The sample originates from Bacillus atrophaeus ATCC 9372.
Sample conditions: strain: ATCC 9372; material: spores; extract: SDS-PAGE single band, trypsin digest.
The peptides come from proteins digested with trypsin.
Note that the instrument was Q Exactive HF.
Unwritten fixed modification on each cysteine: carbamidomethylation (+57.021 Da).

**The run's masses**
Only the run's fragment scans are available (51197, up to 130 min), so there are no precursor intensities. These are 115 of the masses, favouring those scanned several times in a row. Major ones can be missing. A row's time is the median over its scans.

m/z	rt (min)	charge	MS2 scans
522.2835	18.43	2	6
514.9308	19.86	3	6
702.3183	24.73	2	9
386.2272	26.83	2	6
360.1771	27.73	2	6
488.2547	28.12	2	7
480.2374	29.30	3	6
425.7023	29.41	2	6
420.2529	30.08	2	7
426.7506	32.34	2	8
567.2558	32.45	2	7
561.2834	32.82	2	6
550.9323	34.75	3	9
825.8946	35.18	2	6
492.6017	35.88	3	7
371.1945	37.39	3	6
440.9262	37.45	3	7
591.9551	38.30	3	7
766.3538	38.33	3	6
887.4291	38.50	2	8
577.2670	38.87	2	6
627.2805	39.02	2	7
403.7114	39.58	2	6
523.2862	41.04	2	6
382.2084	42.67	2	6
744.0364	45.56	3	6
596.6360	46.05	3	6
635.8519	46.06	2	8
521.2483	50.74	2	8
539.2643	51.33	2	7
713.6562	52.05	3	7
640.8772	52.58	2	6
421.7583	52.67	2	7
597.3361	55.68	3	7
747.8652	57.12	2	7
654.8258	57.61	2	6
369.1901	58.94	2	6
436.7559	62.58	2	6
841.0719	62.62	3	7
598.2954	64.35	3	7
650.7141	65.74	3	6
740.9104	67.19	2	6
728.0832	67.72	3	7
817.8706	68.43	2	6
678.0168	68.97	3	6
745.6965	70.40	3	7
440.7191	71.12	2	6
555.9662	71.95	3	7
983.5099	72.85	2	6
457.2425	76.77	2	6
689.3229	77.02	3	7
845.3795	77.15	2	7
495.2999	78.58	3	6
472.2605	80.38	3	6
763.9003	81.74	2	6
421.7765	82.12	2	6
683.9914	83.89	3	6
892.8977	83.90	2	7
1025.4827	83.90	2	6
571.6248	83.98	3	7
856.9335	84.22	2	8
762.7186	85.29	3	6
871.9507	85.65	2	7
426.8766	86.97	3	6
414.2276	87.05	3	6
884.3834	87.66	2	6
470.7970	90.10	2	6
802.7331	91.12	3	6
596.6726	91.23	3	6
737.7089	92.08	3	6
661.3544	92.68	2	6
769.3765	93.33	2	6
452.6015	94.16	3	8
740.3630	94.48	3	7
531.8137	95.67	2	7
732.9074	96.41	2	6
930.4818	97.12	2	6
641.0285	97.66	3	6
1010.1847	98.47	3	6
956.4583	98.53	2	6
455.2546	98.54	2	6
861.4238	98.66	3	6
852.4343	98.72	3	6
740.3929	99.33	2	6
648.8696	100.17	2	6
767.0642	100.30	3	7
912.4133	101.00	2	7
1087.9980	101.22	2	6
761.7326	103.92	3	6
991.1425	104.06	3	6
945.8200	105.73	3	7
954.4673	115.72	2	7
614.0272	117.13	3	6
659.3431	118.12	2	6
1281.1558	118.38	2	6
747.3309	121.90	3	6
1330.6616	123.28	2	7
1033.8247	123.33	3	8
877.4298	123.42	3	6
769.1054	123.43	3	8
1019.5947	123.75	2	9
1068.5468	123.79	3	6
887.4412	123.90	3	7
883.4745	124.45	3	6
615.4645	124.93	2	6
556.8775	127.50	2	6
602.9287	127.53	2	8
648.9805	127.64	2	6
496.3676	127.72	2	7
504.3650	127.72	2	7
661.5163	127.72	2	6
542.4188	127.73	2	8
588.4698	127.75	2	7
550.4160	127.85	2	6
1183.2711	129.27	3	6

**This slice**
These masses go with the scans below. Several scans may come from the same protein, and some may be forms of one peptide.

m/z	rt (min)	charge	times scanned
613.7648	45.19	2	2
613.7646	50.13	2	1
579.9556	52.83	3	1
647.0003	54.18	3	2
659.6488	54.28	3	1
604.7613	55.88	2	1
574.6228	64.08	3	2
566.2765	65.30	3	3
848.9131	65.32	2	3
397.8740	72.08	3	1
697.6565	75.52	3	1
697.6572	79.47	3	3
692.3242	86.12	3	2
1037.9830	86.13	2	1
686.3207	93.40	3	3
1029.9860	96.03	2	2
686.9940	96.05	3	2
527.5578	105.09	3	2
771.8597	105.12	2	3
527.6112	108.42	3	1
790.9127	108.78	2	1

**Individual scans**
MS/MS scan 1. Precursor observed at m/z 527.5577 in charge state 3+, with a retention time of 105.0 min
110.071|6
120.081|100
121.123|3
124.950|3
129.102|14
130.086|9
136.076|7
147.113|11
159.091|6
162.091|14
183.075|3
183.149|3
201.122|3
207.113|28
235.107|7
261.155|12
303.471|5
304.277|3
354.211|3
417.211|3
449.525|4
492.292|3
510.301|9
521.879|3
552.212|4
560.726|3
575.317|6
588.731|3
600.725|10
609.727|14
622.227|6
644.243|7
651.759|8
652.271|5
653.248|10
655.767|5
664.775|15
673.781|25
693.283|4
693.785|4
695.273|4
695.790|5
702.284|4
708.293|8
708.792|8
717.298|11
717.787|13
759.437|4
Shortlist:
1) FSPENWYETIEK with a calcium ion in place of two protons (+37.947 Da); the site is not settled (40%)
2) anything else (60%)
Source protein: acetate--CoA ligase (BATR1942_12650, A0ABM5M020), if the peptide is right
Labelled peaks: 147.113 y1, 673.781 y10^2, 449.525 y10^3, 717.298 y11^2, 235.107 b2, 129.102 y1-H2O, 130.086 y1-NH3, 664.775 y10-H2O^2, 708.293 y11-H2O^2, 207.113 a2, 521.879 prec-NH3^3, 120.081 imm. F, 136.076 imm. Y, 159.091 imm. W, 708.792 y11-H2O^2 13C

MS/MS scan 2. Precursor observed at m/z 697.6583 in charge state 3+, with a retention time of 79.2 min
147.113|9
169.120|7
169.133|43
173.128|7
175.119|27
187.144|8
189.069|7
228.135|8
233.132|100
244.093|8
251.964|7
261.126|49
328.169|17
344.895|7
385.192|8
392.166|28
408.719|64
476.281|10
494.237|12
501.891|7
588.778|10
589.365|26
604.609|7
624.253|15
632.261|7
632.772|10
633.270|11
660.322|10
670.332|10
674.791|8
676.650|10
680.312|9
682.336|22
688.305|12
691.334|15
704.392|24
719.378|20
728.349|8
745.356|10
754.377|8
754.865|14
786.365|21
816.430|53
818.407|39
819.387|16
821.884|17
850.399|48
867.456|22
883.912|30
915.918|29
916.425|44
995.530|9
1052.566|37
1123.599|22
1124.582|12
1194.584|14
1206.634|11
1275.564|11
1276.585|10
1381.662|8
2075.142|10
Shortlist:
1) M[+15.9949]LMGAGDEM[+15.9949]AGKYDLTSLR (99%)
Source protein: acetate--CoA ligase (BATR1942_12650, A0ABM5M020)
Labelled peaks: 175.119 y1, 476.281 y4, 589.365 y5, 704.392 y6, 867.456 y7, 1052.566 y9, 1123.599 y10, 786.365 y14^2, 821.884 y15^2, 850.399 y16^2, 915.918 y17^2, 261.126 b2, 392.166 b3, 1381.662 y12-H2O, 691.334 y12-H2O^2, 328.169 b3-CH4SO, 385.192 b4-CH4SO, 233.132 a2, 189.069 MG internal, 244.093 AGD internal, 916.425 y17^2 13C

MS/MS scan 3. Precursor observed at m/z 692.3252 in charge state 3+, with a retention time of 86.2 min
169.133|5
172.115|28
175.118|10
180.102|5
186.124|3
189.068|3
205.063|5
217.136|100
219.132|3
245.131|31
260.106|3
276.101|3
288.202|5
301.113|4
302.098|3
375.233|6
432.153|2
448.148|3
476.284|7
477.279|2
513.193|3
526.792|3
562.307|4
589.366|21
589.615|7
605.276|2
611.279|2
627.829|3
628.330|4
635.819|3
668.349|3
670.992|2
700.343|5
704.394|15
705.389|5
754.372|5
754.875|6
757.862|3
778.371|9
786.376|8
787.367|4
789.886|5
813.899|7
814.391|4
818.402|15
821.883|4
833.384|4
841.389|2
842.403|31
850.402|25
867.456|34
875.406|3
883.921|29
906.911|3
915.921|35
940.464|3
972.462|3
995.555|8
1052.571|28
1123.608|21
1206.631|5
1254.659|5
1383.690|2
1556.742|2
Relative to scan 2, this peptide measures about 16.00 Da lighter. The peaks in common include scan 2's y1, y4, y5, y6, y7, y9, y10 and y17^2. Shifted by that mass, divided by the ion's charge: scan 2's b2 to 245.131, y14^2 to 778.371, y15^2 to 813.899, y16^2 to 842.403.
Shortlist:
1) MLM[+15.9949]GAGDEMAGKYDLTSLR (65%)
2) MLMGAGDEM[+15.9949]AGKYDLTSLR (35%)
The doubt is over which residue is modified.
Source protein: acetate--CoA ligase (BATR1942_12650, A0ABM5M020)
Labelled peaks, taking the likeliest candidate: 175.118 y1, 288.202 y2, 375.233 y3, 476.284 y4, 589.366 y5, 704.394 y6, 867.456 y7, 995.555 y8, 1052.571 y9, 526.792 y9^2, 1123.608 y10, 562.307 y10^2, 1254.659 y11, 627.829 y11^2, 1383.690 y12, 778.371 y14^2, 813.899 y15^2, 842.403 y16^2, 915.921 y17^2, 972.462 y18^2, 245.131 b2, 883.921 y17-CH4SO^2, 906.911 y17-H2O^2, 940.464 y18-CH4SO^2, 217.136 a2, 670.992 prec-CH4SO^3, 186.124 GK internal, 205.063 M[+15.9949]G internal, 260.106 MAG internal, 276.101 M[+15.9949]GA internal, 301.113 GAGD internal, 302.098 GDE internal, 628.330 y11^2 13C

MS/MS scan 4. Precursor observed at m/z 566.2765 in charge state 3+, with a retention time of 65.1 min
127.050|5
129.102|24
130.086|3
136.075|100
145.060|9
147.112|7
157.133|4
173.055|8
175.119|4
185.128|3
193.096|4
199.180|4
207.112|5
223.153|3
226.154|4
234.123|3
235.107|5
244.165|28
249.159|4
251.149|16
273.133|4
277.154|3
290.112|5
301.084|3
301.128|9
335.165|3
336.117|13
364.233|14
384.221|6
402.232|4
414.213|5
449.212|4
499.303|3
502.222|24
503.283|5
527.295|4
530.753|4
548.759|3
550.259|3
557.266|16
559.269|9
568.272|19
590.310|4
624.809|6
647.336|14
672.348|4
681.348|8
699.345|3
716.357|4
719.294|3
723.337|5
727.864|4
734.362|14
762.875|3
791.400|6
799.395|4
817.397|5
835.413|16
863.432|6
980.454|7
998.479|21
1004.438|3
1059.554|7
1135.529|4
Shortlist:
1) DGYLLHYTSGSTGTPK (99%)
Source protein: acetate--CoA ligase (BATR1942_12650, A0ABM5M020)
Labelled peaks: 147.112 y1, 244.165 y2, 402.232 y4, 503.283 y5, 590.310 y6, 647.336 y7, 734.362 y8, 835.413 y9, 998.479 y10, 1135.529 y11, 568.272 y11^2, 624.809 y12^2, 681.348 y13^2, 762.875 y14^2, 791.400 y15^2, 173.055 b2, 336.117 b3, 699.345 b6, 129.102 y1-H2O, 130.086 y1-NH3, 226.154 y2-H2O, 384.221 y4-H2O, 716.357 y8-H2O, 817.397 y9-H2O, 980.454 y10-H2O, 559.269 y11-H2O^2, 672.348 y13-H2O^2, 145.060 a2, 223.153 LH-CO internal, 249.159 YL-CO internal, 251.149 LH internal, 273.133 HY-CO internal, 277.154 YL internal, 301.128 HY internal, 364.233 LLH internal, 414.213 LHY internal, 527.295 YLLH internal, 136.075 imm. Y

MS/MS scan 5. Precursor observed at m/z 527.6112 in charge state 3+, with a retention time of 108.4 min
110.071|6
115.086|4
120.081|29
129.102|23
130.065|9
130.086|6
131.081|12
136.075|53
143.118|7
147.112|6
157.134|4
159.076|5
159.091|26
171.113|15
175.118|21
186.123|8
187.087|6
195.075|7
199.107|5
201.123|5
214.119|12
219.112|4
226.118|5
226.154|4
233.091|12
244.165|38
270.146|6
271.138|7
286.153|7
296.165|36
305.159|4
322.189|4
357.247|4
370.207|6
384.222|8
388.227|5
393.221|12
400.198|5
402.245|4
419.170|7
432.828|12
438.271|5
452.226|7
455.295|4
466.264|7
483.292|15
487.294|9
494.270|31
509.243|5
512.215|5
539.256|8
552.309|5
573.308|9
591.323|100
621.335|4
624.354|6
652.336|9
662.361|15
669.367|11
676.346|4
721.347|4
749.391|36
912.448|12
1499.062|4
Shortlist:
1) LGVNVWYSAPTAFR (99%)
Source protein: acetate--CoA ligase (BATR1942_12650, A0ABM5M020)
Labelled peaks: 175.118 y1, 322.189 y2, 393.221 y3, 494.270 y4, 591.323 y5, 296.165 y5^2, 662.361 y6, 749.391 y7, 912.448 y8, 171.113 b2, 384.222 b4, 483.292 b5, 669.367 b6, 305.159 y2-NH3, 573.308 y5-H2O, 466.264 b5-NH3, 652.336 b6-NH3, 143.118 a2, 455.295 a5, 131.081 SA-CO internal, 159.076 SA internal, 186.123 VN-CO internal, 199.107 PT internal, 214.119 VN internal, 219.112 AF internal, 270.146 APT internal, 271.138 GVN internal, 286.153 VW internal, 370.207 GVNV internal, 400.198 NVW internal, 120.081 imm. F, 136.075 imm. Y, 159.091 imm. W

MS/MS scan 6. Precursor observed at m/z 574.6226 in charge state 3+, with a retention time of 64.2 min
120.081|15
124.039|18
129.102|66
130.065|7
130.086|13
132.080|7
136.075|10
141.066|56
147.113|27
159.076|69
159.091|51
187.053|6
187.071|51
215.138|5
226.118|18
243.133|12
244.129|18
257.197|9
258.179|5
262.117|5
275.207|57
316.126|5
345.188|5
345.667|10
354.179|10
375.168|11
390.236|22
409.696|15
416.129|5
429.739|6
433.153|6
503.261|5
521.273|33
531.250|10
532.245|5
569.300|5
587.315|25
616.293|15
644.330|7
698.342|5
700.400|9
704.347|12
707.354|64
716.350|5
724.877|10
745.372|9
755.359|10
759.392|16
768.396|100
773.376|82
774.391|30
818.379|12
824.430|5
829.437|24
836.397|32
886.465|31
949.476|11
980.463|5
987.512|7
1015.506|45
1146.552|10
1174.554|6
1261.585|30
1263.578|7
Shortlist:
1) GESTRLEIEWMDKK (99%)
Source protein: acetate--CoA ligase (BATR1942_12650, A0ABM5M020)
Labelled peaks: 147.113 y1, 275.207 y2, 390.236 y3, 521.273 y4, 707.354 y5, 354.179 y5^2, 836.397 y6, 949.476 y7, 724.877 y11^2, 768.396 y12^2, 187.071 b2, 531.250 b5, 644.330 b6, 773.376 b7, 886.465 b8, 1015.506 b9, 129.102 y1-H2O, 130.086 y1-NH3, 257.197 y2-H2O, 258.179 y2-NH3, 503.261 y4-H2O, 345.667 y5-NH3^2, 818.379 y6-H2O, 409.696 y6-H2O^2, 759.392 y12-H2O^2, 755.359 b7-H2O, 159.076 a2, 987.512 a9, 215.138 LE-CO internal, 243.133 LE internal, 244.129 DK internal, 316.126 EW internal, 345.188 STR internal, 375.168 MDK internal, 433.153 WMD internal, 159.091 imm. W

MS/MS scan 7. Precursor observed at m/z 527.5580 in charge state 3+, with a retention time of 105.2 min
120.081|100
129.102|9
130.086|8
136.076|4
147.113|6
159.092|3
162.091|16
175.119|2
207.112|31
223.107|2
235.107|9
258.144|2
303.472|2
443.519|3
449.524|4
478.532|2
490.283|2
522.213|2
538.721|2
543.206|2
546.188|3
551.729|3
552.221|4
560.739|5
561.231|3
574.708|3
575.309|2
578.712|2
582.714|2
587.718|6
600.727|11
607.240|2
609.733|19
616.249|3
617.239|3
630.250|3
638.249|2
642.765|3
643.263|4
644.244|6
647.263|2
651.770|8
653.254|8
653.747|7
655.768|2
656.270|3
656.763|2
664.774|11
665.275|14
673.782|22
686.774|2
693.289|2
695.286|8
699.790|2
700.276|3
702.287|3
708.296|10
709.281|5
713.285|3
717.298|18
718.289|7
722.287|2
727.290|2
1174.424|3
Shortlist:
1) FSPENWYETIEK with a calcium ion in place of two protons (+37.947 Da) (unlocalised) (40%)
2) anything else (60%)
Source protein: acetate--CoA ligase (BATR1942_12650, A0ABM5M020), if the peptide is right
Labelled peaks: 147.113 y1, 490.283 y4, 560.739 y8^2, 673.782 y10^2, 449.524 y10^3, 717.298 y11^2, 478.532 y11^3, 235.107 b2, 129.102 y1-H2O, 130.086 y1-NH3, 258.144 y2-H2O, 551.729 y8-H2O^2, 552.221 y8-NH3^2, 616.249 y9-H2O^2, 664.774 y10-H2O^2, 665.275 y10-NH3^2, 708.296 y11-H2O^2, 1174.424 b9-H2O, 207.112 a2, 120.081 imm. F, 136.076 imm. Y, 159.092 imm. W

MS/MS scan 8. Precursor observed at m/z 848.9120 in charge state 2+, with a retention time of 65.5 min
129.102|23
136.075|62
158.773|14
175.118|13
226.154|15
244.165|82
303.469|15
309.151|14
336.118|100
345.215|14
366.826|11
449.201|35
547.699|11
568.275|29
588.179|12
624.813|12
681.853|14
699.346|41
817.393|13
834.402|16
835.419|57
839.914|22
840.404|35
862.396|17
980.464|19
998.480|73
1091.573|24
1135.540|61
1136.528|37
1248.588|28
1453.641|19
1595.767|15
Same neutral mass as scan 4, in a different charge state and at about the same time. The peaks in common include scan 4's b3, b6, y2, y9, y10, y11, y11^2 and y12^2.
Shortlist:
1) DGYLLHYTSGSTGTPK (90%)
Source protein: acetate--CoA ligase (BATR1942_12650, A0ABM5M020)
Labelled peaks: 244.165 y2, 345.215 y3, 835.419 y9, 998.480 y10, 1135.540 y11, 568.275 y11^2, 624.813 y12^2, 336.118 b3, 449.201 b4, 699.346 b6, 862.396 b7, 1453.641 b14, 129.102 y1-H2O, 226.154 y2-H2O, 817.393 y9-H2O, 980.464 y10-H2O, 839.914 prec-H2O^2, 840.404 prec-NH3^2, 136.075 imm. Y

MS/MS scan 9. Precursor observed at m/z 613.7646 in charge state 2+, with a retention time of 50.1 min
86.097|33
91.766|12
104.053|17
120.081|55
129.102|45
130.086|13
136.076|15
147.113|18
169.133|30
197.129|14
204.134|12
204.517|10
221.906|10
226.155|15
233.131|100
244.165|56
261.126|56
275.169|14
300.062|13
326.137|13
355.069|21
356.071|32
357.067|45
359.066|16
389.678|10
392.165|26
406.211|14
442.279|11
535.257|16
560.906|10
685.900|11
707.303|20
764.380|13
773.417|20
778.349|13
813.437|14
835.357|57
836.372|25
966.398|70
Shortlist:
1) M[+15.9949]LMGAGDEMAGK (99%)
Source protein: acetate--CoA ligase (BATR1942_12650, A0ABM5M020)
Labelled peaks: 147.113 y1, 204.134 y2, 275.169 y3, 406.211 y4, 535.257 y5, 707.303 y7, 778.349 y8, 389.678 y8^2, 835.357 y9, 966.398 y10, 261.126 b2, 392.165 b3, 129.102 y1-H2O, 130.086 y1-NH3, 197.129 b2-CH4SO, 233.131 a2, 86.097 imm. L/I, 104.053 imm. M

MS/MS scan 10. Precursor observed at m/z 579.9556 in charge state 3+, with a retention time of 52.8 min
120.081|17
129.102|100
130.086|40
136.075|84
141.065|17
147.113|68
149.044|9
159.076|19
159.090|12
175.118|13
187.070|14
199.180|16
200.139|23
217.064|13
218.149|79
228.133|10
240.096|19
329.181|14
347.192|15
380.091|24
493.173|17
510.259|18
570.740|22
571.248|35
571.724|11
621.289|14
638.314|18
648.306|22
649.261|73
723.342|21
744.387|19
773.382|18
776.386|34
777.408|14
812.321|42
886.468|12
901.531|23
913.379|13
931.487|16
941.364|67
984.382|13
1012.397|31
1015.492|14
Compared with scan 6, this peptide measures about 16.00 Da heavier. Shared peaks include that scan's b2, b7, b8, b9 and y1. Shifted by that mass, divided by the ion's charge: that scan's y5 to 723.342, y12^2 to 776.386.
Shortlist:
1) GESTRLEIEWM[+15.9949]DKK (90%)
Source protein: acetate--CoA ligase (BATR1942_12650, A0ABM5M020)
Labelled peaks: 147.113 y1, 723.342 y5, 776.386 y12^2, 187.070 b2, 773.382 b7, 886.468 b8, 1015.492 b9, 129.102 y1-H2O, 130.086 y1-NH3, 744.387 y12-CH4SO^2, 159.076 a2, 159.090 imm. W

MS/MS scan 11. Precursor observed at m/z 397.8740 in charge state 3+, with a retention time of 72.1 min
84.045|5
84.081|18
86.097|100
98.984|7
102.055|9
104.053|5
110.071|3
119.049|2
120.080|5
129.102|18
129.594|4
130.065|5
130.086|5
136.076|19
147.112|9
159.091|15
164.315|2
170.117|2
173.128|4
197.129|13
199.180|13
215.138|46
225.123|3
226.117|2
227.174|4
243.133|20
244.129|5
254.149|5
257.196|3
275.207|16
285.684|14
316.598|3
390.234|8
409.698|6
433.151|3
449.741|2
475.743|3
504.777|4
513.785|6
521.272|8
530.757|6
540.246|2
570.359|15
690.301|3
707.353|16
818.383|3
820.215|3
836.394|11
Against scan 6, this peptide measures about 530.25 Da lighter. Shared peaks include scan 6's y1, y2, y3, y4, y5 and y6. Moved by the same mass: that scan's b7 to 243.133 (b2 here).
Shortlist:
1) LEIEWMDKK (99%)
Source protein: acetate--CoA ligase (BATR1942_12650, A0ABM5M020)
Labelled peaks: 147.112 y1, 275.207 y2, 390.234 y3, 521.272 y4, 707.353 y5, 836.394 y6, 243.133 b2, 129.102 y1-H2O, 130.086 y1-NH3, 257.196 y2-H2O, 129.594 y2-NH3^2, 818.383 y6-H2O, 409.698 y6-H2O^2, 530.757 y8-H2O^2, 225.123 b2-H2O, 215.138 a2, 244.129 DK internal, 433.151 WMD internal, 84.045 imm. E-H2O, 84.081 imm. K-NH3, 86.097 imm. L/I, 102.055 imm. E, 104.053 imm. M, 159.091 imm. W

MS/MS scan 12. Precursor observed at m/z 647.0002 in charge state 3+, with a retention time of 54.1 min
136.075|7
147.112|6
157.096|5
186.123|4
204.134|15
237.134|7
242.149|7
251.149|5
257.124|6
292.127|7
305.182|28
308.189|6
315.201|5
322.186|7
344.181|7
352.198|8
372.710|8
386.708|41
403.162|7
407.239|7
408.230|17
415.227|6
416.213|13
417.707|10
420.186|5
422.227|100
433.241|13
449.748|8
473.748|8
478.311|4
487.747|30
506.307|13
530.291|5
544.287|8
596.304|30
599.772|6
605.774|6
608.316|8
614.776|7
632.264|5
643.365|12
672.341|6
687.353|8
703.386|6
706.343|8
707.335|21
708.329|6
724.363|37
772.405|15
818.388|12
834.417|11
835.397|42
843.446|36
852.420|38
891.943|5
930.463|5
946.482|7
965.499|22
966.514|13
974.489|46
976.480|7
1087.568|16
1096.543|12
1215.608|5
Shortlist:
1) GVLHVHEAMIQQYQTGK (99%)
Source protein: acetate--CoA ligase (BATR1942_12650, A0ABM5M020)
Labelled peaks: 147.112 y1, 204.134 y2, 305.182 y3, 433.241 y4, 596.304 y5, 724.363 y6, 852.420 y7, 965.499 y8, 1096.543 y9, 835.397 y14^2, 891.943 y15^2, 157.096 b2, 407.239 b4, 506.307 b5, 643.365 b6, 322.186 b6^2, 772.405 b7, 386.708 b7^2, 843.446 b8, 422.227 b8^2, 974.489 b9, 487.747 b9^2, 1087.568 b10, 544.287 b10^2, 608.316 b11^2, 672.341 b12^2, 186.123 y2-H2O, 415.227 y4-H2O, 416.213 y4-NH3, 706.343 y6-H2O, 707.335 y6-NH3, 834.417 y7-H2O, 417.707 y7-H2O^2, 708.329 y12-H2O^2, 478.311 a5, 237.134 HV internal, 242.149 IQ internal, 251.149 LH internal, 257.124 QQ internal, 292.127 QY internal, 420.186 QQY internal, 136.075 imm. Y

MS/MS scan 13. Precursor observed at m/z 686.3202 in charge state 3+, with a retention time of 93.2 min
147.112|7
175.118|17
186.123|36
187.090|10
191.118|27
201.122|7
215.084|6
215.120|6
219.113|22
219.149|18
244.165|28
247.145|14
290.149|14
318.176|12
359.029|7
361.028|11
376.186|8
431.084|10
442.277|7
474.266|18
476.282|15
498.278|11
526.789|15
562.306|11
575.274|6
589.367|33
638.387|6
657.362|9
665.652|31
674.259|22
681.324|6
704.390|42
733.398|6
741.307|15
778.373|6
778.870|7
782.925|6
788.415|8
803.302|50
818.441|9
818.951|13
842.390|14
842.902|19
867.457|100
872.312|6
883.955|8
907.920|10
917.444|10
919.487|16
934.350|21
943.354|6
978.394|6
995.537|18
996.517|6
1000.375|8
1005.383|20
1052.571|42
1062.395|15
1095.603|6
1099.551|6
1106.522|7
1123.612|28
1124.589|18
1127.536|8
Shortlist: unknown

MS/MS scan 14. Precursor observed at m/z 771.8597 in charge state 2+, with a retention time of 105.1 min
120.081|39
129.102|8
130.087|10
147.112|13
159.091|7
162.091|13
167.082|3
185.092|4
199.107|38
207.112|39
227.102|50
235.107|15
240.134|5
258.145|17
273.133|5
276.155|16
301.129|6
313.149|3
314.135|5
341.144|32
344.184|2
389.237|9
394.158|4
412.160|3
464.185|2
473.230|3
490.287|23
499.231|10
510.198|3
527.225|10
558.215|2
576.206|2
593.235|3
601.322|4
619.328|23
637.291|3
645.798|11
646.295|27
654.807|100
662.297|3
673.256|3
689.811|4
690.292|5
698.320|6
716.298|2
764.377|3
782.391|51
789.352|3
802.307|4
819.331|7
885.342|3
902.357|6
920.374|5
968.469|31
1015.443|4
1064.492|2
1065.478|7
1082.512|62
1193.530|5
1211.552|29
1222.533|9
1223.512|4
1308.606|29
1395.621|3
Shortlist:
1) FSPENWYETIEK (99%)
Source protein: acetate--CoA ligase (BATR1942_12650, A0ABM5M020)
Labelled peaks: 147.112 y1, 276.155 y2, 389.237 y3, 490.287 y4, 619.328 y5, 782.391 y6, 968.469 y7, 1082.512 y8, 1211.552 y9, 1308.606 y10, 654.807 y10^2, 698.320 y11^2, 235.107 b2, 129.102 y1-H2O, 130.087 y1-NH3, 258.145 y2-H2O, 601.322 y5-H2O, 764.377 y6-H2O, 1064.492 y8-H2O, 1065.478 y8-NH3, 645.798 y10-H2O^2, 646.295 y10-NH3^2, 689.811 y11-NH3^2, 558.215 b5-NH3, 207.112 a2, 167.082 SP-H2O internal, 185.092 SP internal, 199.107 PE-CO internal, 227.102 PE internal, 273.133 NW-CO internal, 301.129 NW internal, 314.135 SPE internal, 341.144 PEN internal, 344.184 ETI internal, 394.158 YET internal, 527.225 PENW internal, 593.235 ENWY internal, 819.331 PENWYE internal, 120.081 imm. F, 159.091 imm. W

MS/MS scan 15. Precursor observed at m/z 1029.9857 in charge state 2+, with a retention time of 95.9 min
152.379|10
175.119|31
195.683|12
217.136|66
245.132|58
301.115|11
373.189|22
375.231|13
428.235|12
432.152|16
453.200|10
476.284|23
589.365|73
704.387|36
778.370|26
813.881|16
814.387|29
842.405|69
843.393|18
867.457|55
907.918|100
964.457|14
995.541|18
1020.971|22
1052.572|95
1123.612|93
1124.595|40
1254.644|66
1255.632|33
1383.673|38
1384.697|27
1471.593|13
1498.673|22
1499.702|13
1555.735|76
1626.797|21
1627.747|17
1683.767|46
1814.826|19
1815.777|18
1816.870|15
Compared with scan 2, this peptide measures about 32.00 Da lighter. Recurring here: scan 2's y1, y4, y5, y6, y7, y9 and y10.
Shortlist:
1) MLMGAGDEMAGKYDLTSLR (99%)
Source protein: acetate--CoA ligase (BATR1942_12650, A0ABM5M020)
Labelled peaks: 175.119 y1, 375.231 y3, 476.284 y4, 589.365 y5, 704.387 y6, 867.457 y7, 995.541 y8, 1052.572 y9, 1123.612 y10, 1254.644 y11, 1383.673 y12, 1555.735 y14, 778.370 y14^2, 1626.797 y15, 813.881 y15^2, 1683.767 y16, 842.405 y16^2, 1814.826 y17, 907.918 y17^2, 964.457 y18^2, 245.132 b2, 217.136 a2, 1020.971 prec-H2O^2, 301.115 GAGD internal, 373.189 LMGA internal, 814.387 y15^2 13C

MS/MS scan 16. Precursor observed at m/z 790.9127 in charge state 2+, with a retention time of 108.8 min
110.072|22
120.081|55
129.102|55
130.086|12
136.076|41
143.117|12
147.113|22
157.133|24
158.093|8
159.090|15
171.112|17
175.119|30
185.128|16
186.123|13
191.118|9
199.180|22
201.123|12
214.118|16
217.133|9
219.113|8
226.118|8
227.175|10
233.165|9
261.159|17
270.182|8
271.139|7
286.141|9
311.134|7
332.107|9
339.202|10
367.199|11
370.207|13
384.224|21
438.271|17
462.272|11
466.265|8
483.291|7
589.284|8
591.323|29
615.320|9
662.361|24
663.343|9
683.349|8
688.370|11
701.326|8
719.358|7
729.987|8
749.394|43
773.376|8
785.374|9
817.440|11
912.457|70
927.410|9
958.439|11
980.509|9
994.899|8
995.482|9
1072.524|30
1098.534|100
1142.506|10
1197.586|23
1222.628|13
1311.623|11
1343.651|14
The same neutral mass as scan 5, at another charge and at about the same time. The peaks in common include scan 5's b2, b4, b5, y1, y5, y6, y7 and y8.
Shortlist:
1) LGVNVWYSAPTAFR (99%)
Source protein: acetate--CoA ligase (BATR1942_12650, A0ABM5M020)
Labelled peaks: 175.119 y1, 591.323 y5, 662.361 y6, 749.394 y7, 912.457 y8, 1098.534 y9, 171.112 b2, 270.182 b3, 384.224 b4, 483.291 b5, 158.093 y1-NH3, 367.199 b4-NH3, 466.265 b5-NH3, 143.117 a2, 186.123 VN-CO internal, 191.118 AF-CO internal, 214.118 VN internal, 219.113 AF internal, 271.139 GVN internal, 370.207 GVNV internal, 120.081 imm. F, 136.076 imm. Y, 159.090 imm. W

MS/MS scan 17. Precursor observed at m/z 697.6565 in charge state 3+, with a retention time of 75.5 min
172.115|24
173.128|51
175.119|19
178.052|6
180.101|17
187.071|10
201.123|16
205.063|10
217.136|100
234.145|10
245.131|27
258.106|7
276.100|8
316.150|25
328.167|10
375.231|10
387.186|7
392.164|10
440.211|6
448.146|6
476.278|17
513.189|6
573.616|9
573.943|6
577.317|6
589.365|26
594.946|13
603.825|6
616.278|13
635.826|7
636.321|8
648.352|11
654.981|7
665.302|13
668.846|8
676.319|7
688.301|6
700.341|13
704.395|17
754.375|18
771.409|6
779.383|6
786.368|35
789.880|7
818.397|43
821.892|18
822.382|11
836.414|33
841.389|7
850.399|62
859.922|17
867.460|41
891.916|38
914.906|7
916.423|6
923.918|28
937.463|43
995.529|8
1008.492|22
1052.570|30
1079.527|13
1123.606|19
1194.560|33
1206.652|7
Same precursor as scan 2, but 4 min earlier. A modification may sit on another residue here, which would move the fragments between the two sites. Shared peaks include scan 2's y5, y6, y7, y9, y10, y14^2, y15^2 and y16^2.
Shortlist:
1) MLM[+15.9949]GAGDEM[+15.9949]AGKYDLTSLR (99%)
Source protein: acetate--CoA ligase (BATR1942_12650, A0ABM5M020)
Labelled peaks: 175.119 y1, 375.231 y3, 476.278 y4, 589.365 y5, 704.395 y6, 867.460 y7, 1052.570 y9, 1123.606 y10, 635.826 y11^2, 700.341 y12^2, 786.368 y14^2, 821.892 y15^2, 850.399 y16^2, 923.918 y17^2, 616.278 y17^3, 245.131 b2, 392.164 b3, 1206.652 y11-CH4SO, 603.825 y11-CH4SO^2, 754.375 y14-CH4SO^2, 818.397 y16-CH4SO^2, 841.389 y16-H2O^2, 891.916 y17-CH4SO^2, 914.906 y17-H2O^2, 328.167 b3-CH4SO, 217.136 a2, 676.319 prec-CH4SO^3, 205.063 M[+15.9949]G internal, 276.100 M[+15.9949]GA internal
Probably mixed in: SIDAATGMATELSK (2+, m/z 697.85): 201.123 b2, 234.145 y2, 316.150 b3, 387.186 b4, 577.317 y5, 648.352 y6, 836.414 y8, 937.463 y9, 1194.560 y12

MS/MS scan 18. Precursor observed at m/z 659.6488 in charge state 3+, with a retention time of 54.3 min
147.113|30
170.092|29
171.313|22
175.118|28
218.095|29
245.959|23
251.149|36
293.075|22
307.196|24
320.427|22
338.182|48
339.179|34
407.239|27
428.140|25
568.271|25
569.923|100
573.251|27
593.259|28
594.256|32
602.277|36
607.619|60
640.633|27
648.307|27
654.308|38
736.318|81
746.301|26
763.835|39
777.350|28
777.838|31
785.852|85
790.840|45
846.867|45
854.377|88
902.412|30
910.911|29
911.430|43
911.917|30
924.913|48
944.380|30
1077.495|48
Shortlist:
1) GVLHVHEAMIQQYQTGK plus a calcium ion in place of two protons (+37.947 Da), site not determined (40%)
2) anything else (60%)
Source protein: acetate--CoA ligase (BATR1942_12650, A0ABM5M020), if the peptide is right
Labelled peaks: 147.113 y1, 736.318 y12^2, 785.852 y13^2, 854.377 y14^2, 569.923 y14^3, 607.619 y15^3, 407.239 b4, 902.412 y15-NH3^2

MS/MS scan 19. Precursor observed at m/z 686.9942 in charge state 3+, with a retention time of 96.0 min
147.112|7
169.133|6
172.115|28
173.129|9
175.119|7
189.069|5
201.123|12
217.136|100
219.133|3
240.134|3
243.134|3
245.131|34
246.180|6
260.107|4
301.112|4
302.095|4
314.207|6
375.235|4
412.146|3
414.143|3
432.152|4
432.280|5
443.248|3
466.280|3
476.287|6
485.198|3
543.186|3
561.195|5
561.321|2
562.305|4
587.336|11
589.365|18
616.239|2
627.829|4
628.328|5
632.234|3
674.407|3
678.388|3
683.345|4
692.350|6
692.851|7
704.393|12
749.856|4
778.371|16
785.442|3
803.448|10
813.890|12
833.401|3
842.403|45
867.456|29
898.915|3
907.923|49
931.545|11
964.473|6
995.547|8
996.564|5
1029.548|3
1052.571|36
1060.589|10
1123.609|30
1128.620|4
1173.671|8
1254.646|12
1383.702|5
The same neutral mass as scan 15, at another charge and at about the same time. The peaks in common include scan 15's y10, y11, y12, y14^2, y15^2, y16^2, y17^2 and y18^2.
Shortlist:
1) MLMGAGDEMAGKYDLTSLR (99%)
Source protein: acetate--CoA ligase (BATR1942_12650, A0ABM5M020)
Labelled peaks: 175.119 y1, 375.235 y3, 476.287 y4, 589.365 y5, 704.393 y6, 867.456 y7, 995.547 y8, 1052.571 y9, 1123.609 y10, 562.305 y10^2, 1254.646 y11, 627.829 y11^2, 1383.702 y12, 692.350 y12^2, 749.856 y13^2, 778.371 y14^2, 813.890 y15^2, 842.403 y16^2, 907.923 y17^2, 964.473 y18^2, 245.131 b2, 683.345 y12-H2O^2, 833.401 y16-H2O^2, 898.915 y17-H2O^2, 217.136 a2, 189.069 MG internal, 260.107 MGA internal, 301.112 GAGD internal, 302.095 GDE internal, 628.328 y11^2 13C, 692.851 y12^2 13C
Probably mixed in: SLLEKEIESVVK (2+, m/z 687.40): 147.112 y1, 201.123 b2, 246.180 y2, 314.207 b3, 432.280 y4, 443.248 b4, 561.321 y5, 674.407 y6, 803.448 y7, 931.545 y8, 1029.548 b9, 1060.589 y9, 1128.620 b10, 1173.671 y10

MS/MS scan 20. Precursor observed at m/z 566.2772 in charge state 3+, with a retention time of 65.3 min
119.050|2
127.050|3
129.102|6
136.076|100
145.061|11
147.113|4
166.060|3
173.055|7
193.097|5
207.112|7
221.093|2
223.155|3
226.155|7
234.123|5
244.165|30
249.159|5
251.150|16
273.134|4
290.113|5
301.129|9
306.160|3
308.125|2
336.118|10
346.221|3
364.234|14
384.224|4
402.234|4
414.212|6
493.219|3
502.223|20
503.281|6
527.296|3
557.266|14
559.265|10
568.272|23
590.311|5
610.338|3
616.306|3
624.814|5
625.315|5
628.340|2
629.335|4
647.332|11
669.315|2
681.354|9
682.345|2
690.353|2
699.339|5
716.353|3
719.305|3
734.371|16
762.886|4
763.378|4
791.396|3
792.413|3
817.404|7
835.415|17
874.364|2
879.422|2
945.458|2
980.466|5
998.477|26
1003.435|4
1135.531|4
Same neutral mass as scan 8, in a different charge state and at about the same time. Shared peaks include scan 8's b3, b6, y2, y9, y10, y11, y11^2 and y12^2.
Shortlist:
1) DGYLLHYTSGSTGTPK (99%)
Source protein: acetate--CoA ligase (BATR1942_12650, A0ABM5M020)
Labelled peaks: 147.113 y1, 244.165 y2, 402.234 y4, 503.281 y5, 590.311 y6, 647.332 y7, 734.371 y8, 835.415 y9, 998.477 y10, 1135.531 y11, 568.272 y11^2, 624.814 y12^2, 681.354 y13^2, 762.886 y14^2, 791.396 y15^2, 173.055 b2, 336.118 b3, 699.339 b6, 129.102 y1-H2O, 226.155 y2-H2O, 384.224 y4-H2O, 716.353 y8-H2O, 817.404 y9-H2O, 980.466 y10-H2O, 559.265 y11-H2O^2, 616.306 y12-NH3^2, 145.061 a2, 308.125 a3, 193.097 GY-CO internal, 221.093 GY internal, 223.155 LH-CO internal, 251.150 LH internal, 273.134 HY-CO internal, 301.129 HY internal, 364.234 LLH internal, 414.212 LHY internal, 527.296 YLLH internal, 136.076 imm. Y, 625.315 y12^2 13C

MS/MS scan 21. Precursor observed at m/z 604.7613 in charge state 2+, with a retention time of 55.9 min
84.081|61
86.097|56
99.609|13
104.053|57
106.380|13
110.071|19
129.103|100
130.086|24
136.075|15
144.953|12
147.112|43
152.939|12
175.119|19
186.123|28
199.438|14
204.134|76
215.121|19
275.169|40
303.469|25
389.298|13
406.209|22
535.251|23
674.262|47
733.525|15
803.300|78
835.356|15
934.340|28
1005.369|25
Shortlist: no reliable match

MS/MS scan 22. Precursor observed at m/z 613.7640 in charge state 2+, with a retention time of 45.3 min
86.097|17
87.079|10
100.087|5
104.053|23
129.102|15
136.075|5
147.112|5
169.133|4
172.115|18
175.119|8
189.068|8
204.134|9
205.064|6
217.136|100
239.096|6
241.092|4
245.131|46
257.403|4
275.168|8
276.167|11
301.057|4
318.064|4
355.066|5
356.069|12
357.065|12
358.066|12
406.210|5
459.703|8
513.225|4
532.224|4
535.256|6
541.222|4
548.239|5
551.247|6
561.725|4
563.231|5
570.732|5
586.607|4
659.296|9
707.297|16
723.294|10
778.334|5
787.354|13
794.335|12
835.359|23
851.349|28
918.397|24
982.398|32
The same precursor as scan 9, but 5 min earlier. A modification may sit on another residue here, which would move the fragments between the two sites. Shared peaks include scan 9's y1, y2, y3, y4, y5, y7, y8 and y9.
Shortlist:
1) MLM[+15.9949]GAGDEMAGK (90%)
2) MLMGAGDEM[+15.9949]AGK (5%)
The doubt is over which residue is modified.
Source protein: acetate--CoA ligase (BATR1942_12650, A0ABM5M020)
Labelled peaks, taking the likeliest candidate: 147.112 y1, 204.134 y2, 275.168 y3, 406.210 y4, 535.256 y5, 707.297 y7, 778.334 y8, 835.359 y9, 982.398 y10, 548.239 y11^2, 245.131 b2, 129.102 y1-H2O, 918.397 y10-CH4SO, 217.136 a2, 205.064 M[+15.9949]G internal, 86.097 imm. L/I, 104.053 imm. M

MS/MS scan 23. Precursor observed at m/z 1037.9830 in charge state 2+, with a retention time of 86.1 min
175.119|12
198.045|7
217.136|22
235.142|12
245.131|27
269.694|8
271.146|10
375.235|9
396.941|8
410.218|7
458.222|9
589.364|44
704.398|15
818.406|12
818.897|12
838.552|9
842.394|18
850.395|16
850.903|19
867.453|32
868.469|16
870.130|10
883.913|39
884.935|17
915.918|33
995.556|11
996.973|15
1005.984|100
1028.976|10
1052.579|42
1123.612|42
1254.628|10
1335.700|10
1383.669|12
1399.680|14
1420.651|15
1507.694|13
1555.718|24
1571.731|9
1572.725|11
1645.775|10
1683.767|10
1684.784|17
Against scan 17, this peptide measures about 16.00 Da lighter. Recurring here: that scan's y1, y3, y5, y6, y7, y9, y10 and y16^2. Moved by the same mass, divided by the ion's charge: scan 17's y17^2 to 915.918.
Shortlist:
1) MLMGAGDEM[+15.9949]AGKYDLTSLR (60%)
2) MLM[+15.9949]GAGDEMAGKYDLTSLR (35%)
The doubt is over which residue is modified.
Source protein: acetate--CoA ligase (BATR1942_12650, A0ABM5M020)
Labelled peaks, taking the likeliest candidate: 175.119 y1, 375.235 y3, 589.364 y5, 704.398 y6, 867.453 y7, 995.556 y8, 1052.579 y9, 1123.612 y10, 1399.680 y12, 1571.731 y14, 850.395 y16^2, 915.918 y17^2, 245.131 b2, 883.913 y17-CH4SO^2, 217.136 a2, 1005.984 prec-CH4SO^2, 1028.976 prec-H2O^2, 850.903 y16^2 13C, 1572.725 y14 13C

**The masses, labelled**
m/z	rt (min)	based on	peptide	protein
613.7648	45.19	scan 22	MLM[+15.9949]GAGDEMAGK (site uncertain)	acetate--CoA ligase (A0ABM5M020)
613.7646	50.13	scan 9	M[+15.9949]LMGAGDEMAGK	acetate--CoA ligase (A0ABM5M020)
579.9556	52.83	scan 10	GESTRLEIEWM[+15.9949]DKK	acetate--CoA ligase (A0ABM5M020)
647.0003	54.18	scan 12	GVLHVHEAMIQQYQTGK	acetate--CoA ligase (A0ABM5M020)
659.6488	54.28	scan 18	GVLHVHEAMIQQYQTGK with a calcium ion in place of two protons (+37.947 Da) (unlocalised) (only a guess)	acetate--CoA ligase (A0ABM5M020), if the peptide is right
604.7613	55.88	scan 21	unknown	-
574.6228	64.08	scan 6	GESTRLEIEWMDKK	acetate--CoA ligase (A0ABM5M020)
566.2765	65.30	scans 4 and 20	DGYLLHYTSGSTGTPK	acetate--CoA ligase (A0ABM5M020)
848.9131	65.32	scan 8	DGYLLHYTSGSTGTPK	acetate--CoA ligase (A0ABM5M020)
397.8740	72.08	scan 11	LEIEWMDKK	acetate--CoA ligase (A0ABM5M020)
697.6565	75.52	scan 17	MLM[+15.9949]GAGDEM[+15.9949]AGKYDLTSLR	acetate--CoA ligase (A0ABM5M020)
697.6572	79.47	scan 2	M[+15.9949]LMGAGDEM[+15.9949]AGKYDLTSLR	acetate--CoA ligase (A0ABM5M020)
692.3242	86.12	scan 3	MLM[+15.9949]GAGDEMAGKYDLTSLR (site uncertain)	acetate--CoA ligase (A0ABM5M020)
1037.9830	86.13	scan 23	MLMGAGDEM[+15.9949]AGKYDLTSLR (site uncertain)	acetate--CoA ligase (A0ABM5M020)
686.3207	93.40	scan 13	unknown	-
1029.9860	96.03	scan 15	MLMGAGDEMAGKYDLTSLR	acetate--CoA ligase (A0ABM5M020)
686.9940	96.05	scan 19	MLMGAGDEMAGKYDLTSLR	acetate--CoA ligase (A0ABM5M020)
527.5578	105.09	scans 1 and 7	FSPENWYETIEK + a calcium ion in place of two protons (+37.947 Da) (site open) (only a guess)	acetate--CoA ligase (A0ABM5M020), if the peptide is right
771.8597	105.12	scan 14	FSPENWYETIEK	acetate--CoA ligase (A0ABM5M020)
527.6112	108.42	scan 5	LGVNVWYSAPTAFR	acetate--CoA ligase (A0ABM5M020)
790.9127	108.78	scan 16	LGVNVWYSAPTAFR	acetate--CoA ligase (A0ABM5M020)

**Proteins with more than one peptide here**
- Scans 2, 3, 4, 5, 6, 8, 9, 10, 11, 12, 14, 15, 16, 17, 19, 20, 22 and 23: 8 peptides of acetate--CoA ligase (BATR1942_12650, A0ABM5M020). These scans cover residues 193-239 and 283-327 of its 572 residues. Scans 1, 7 and 18 may belong here too.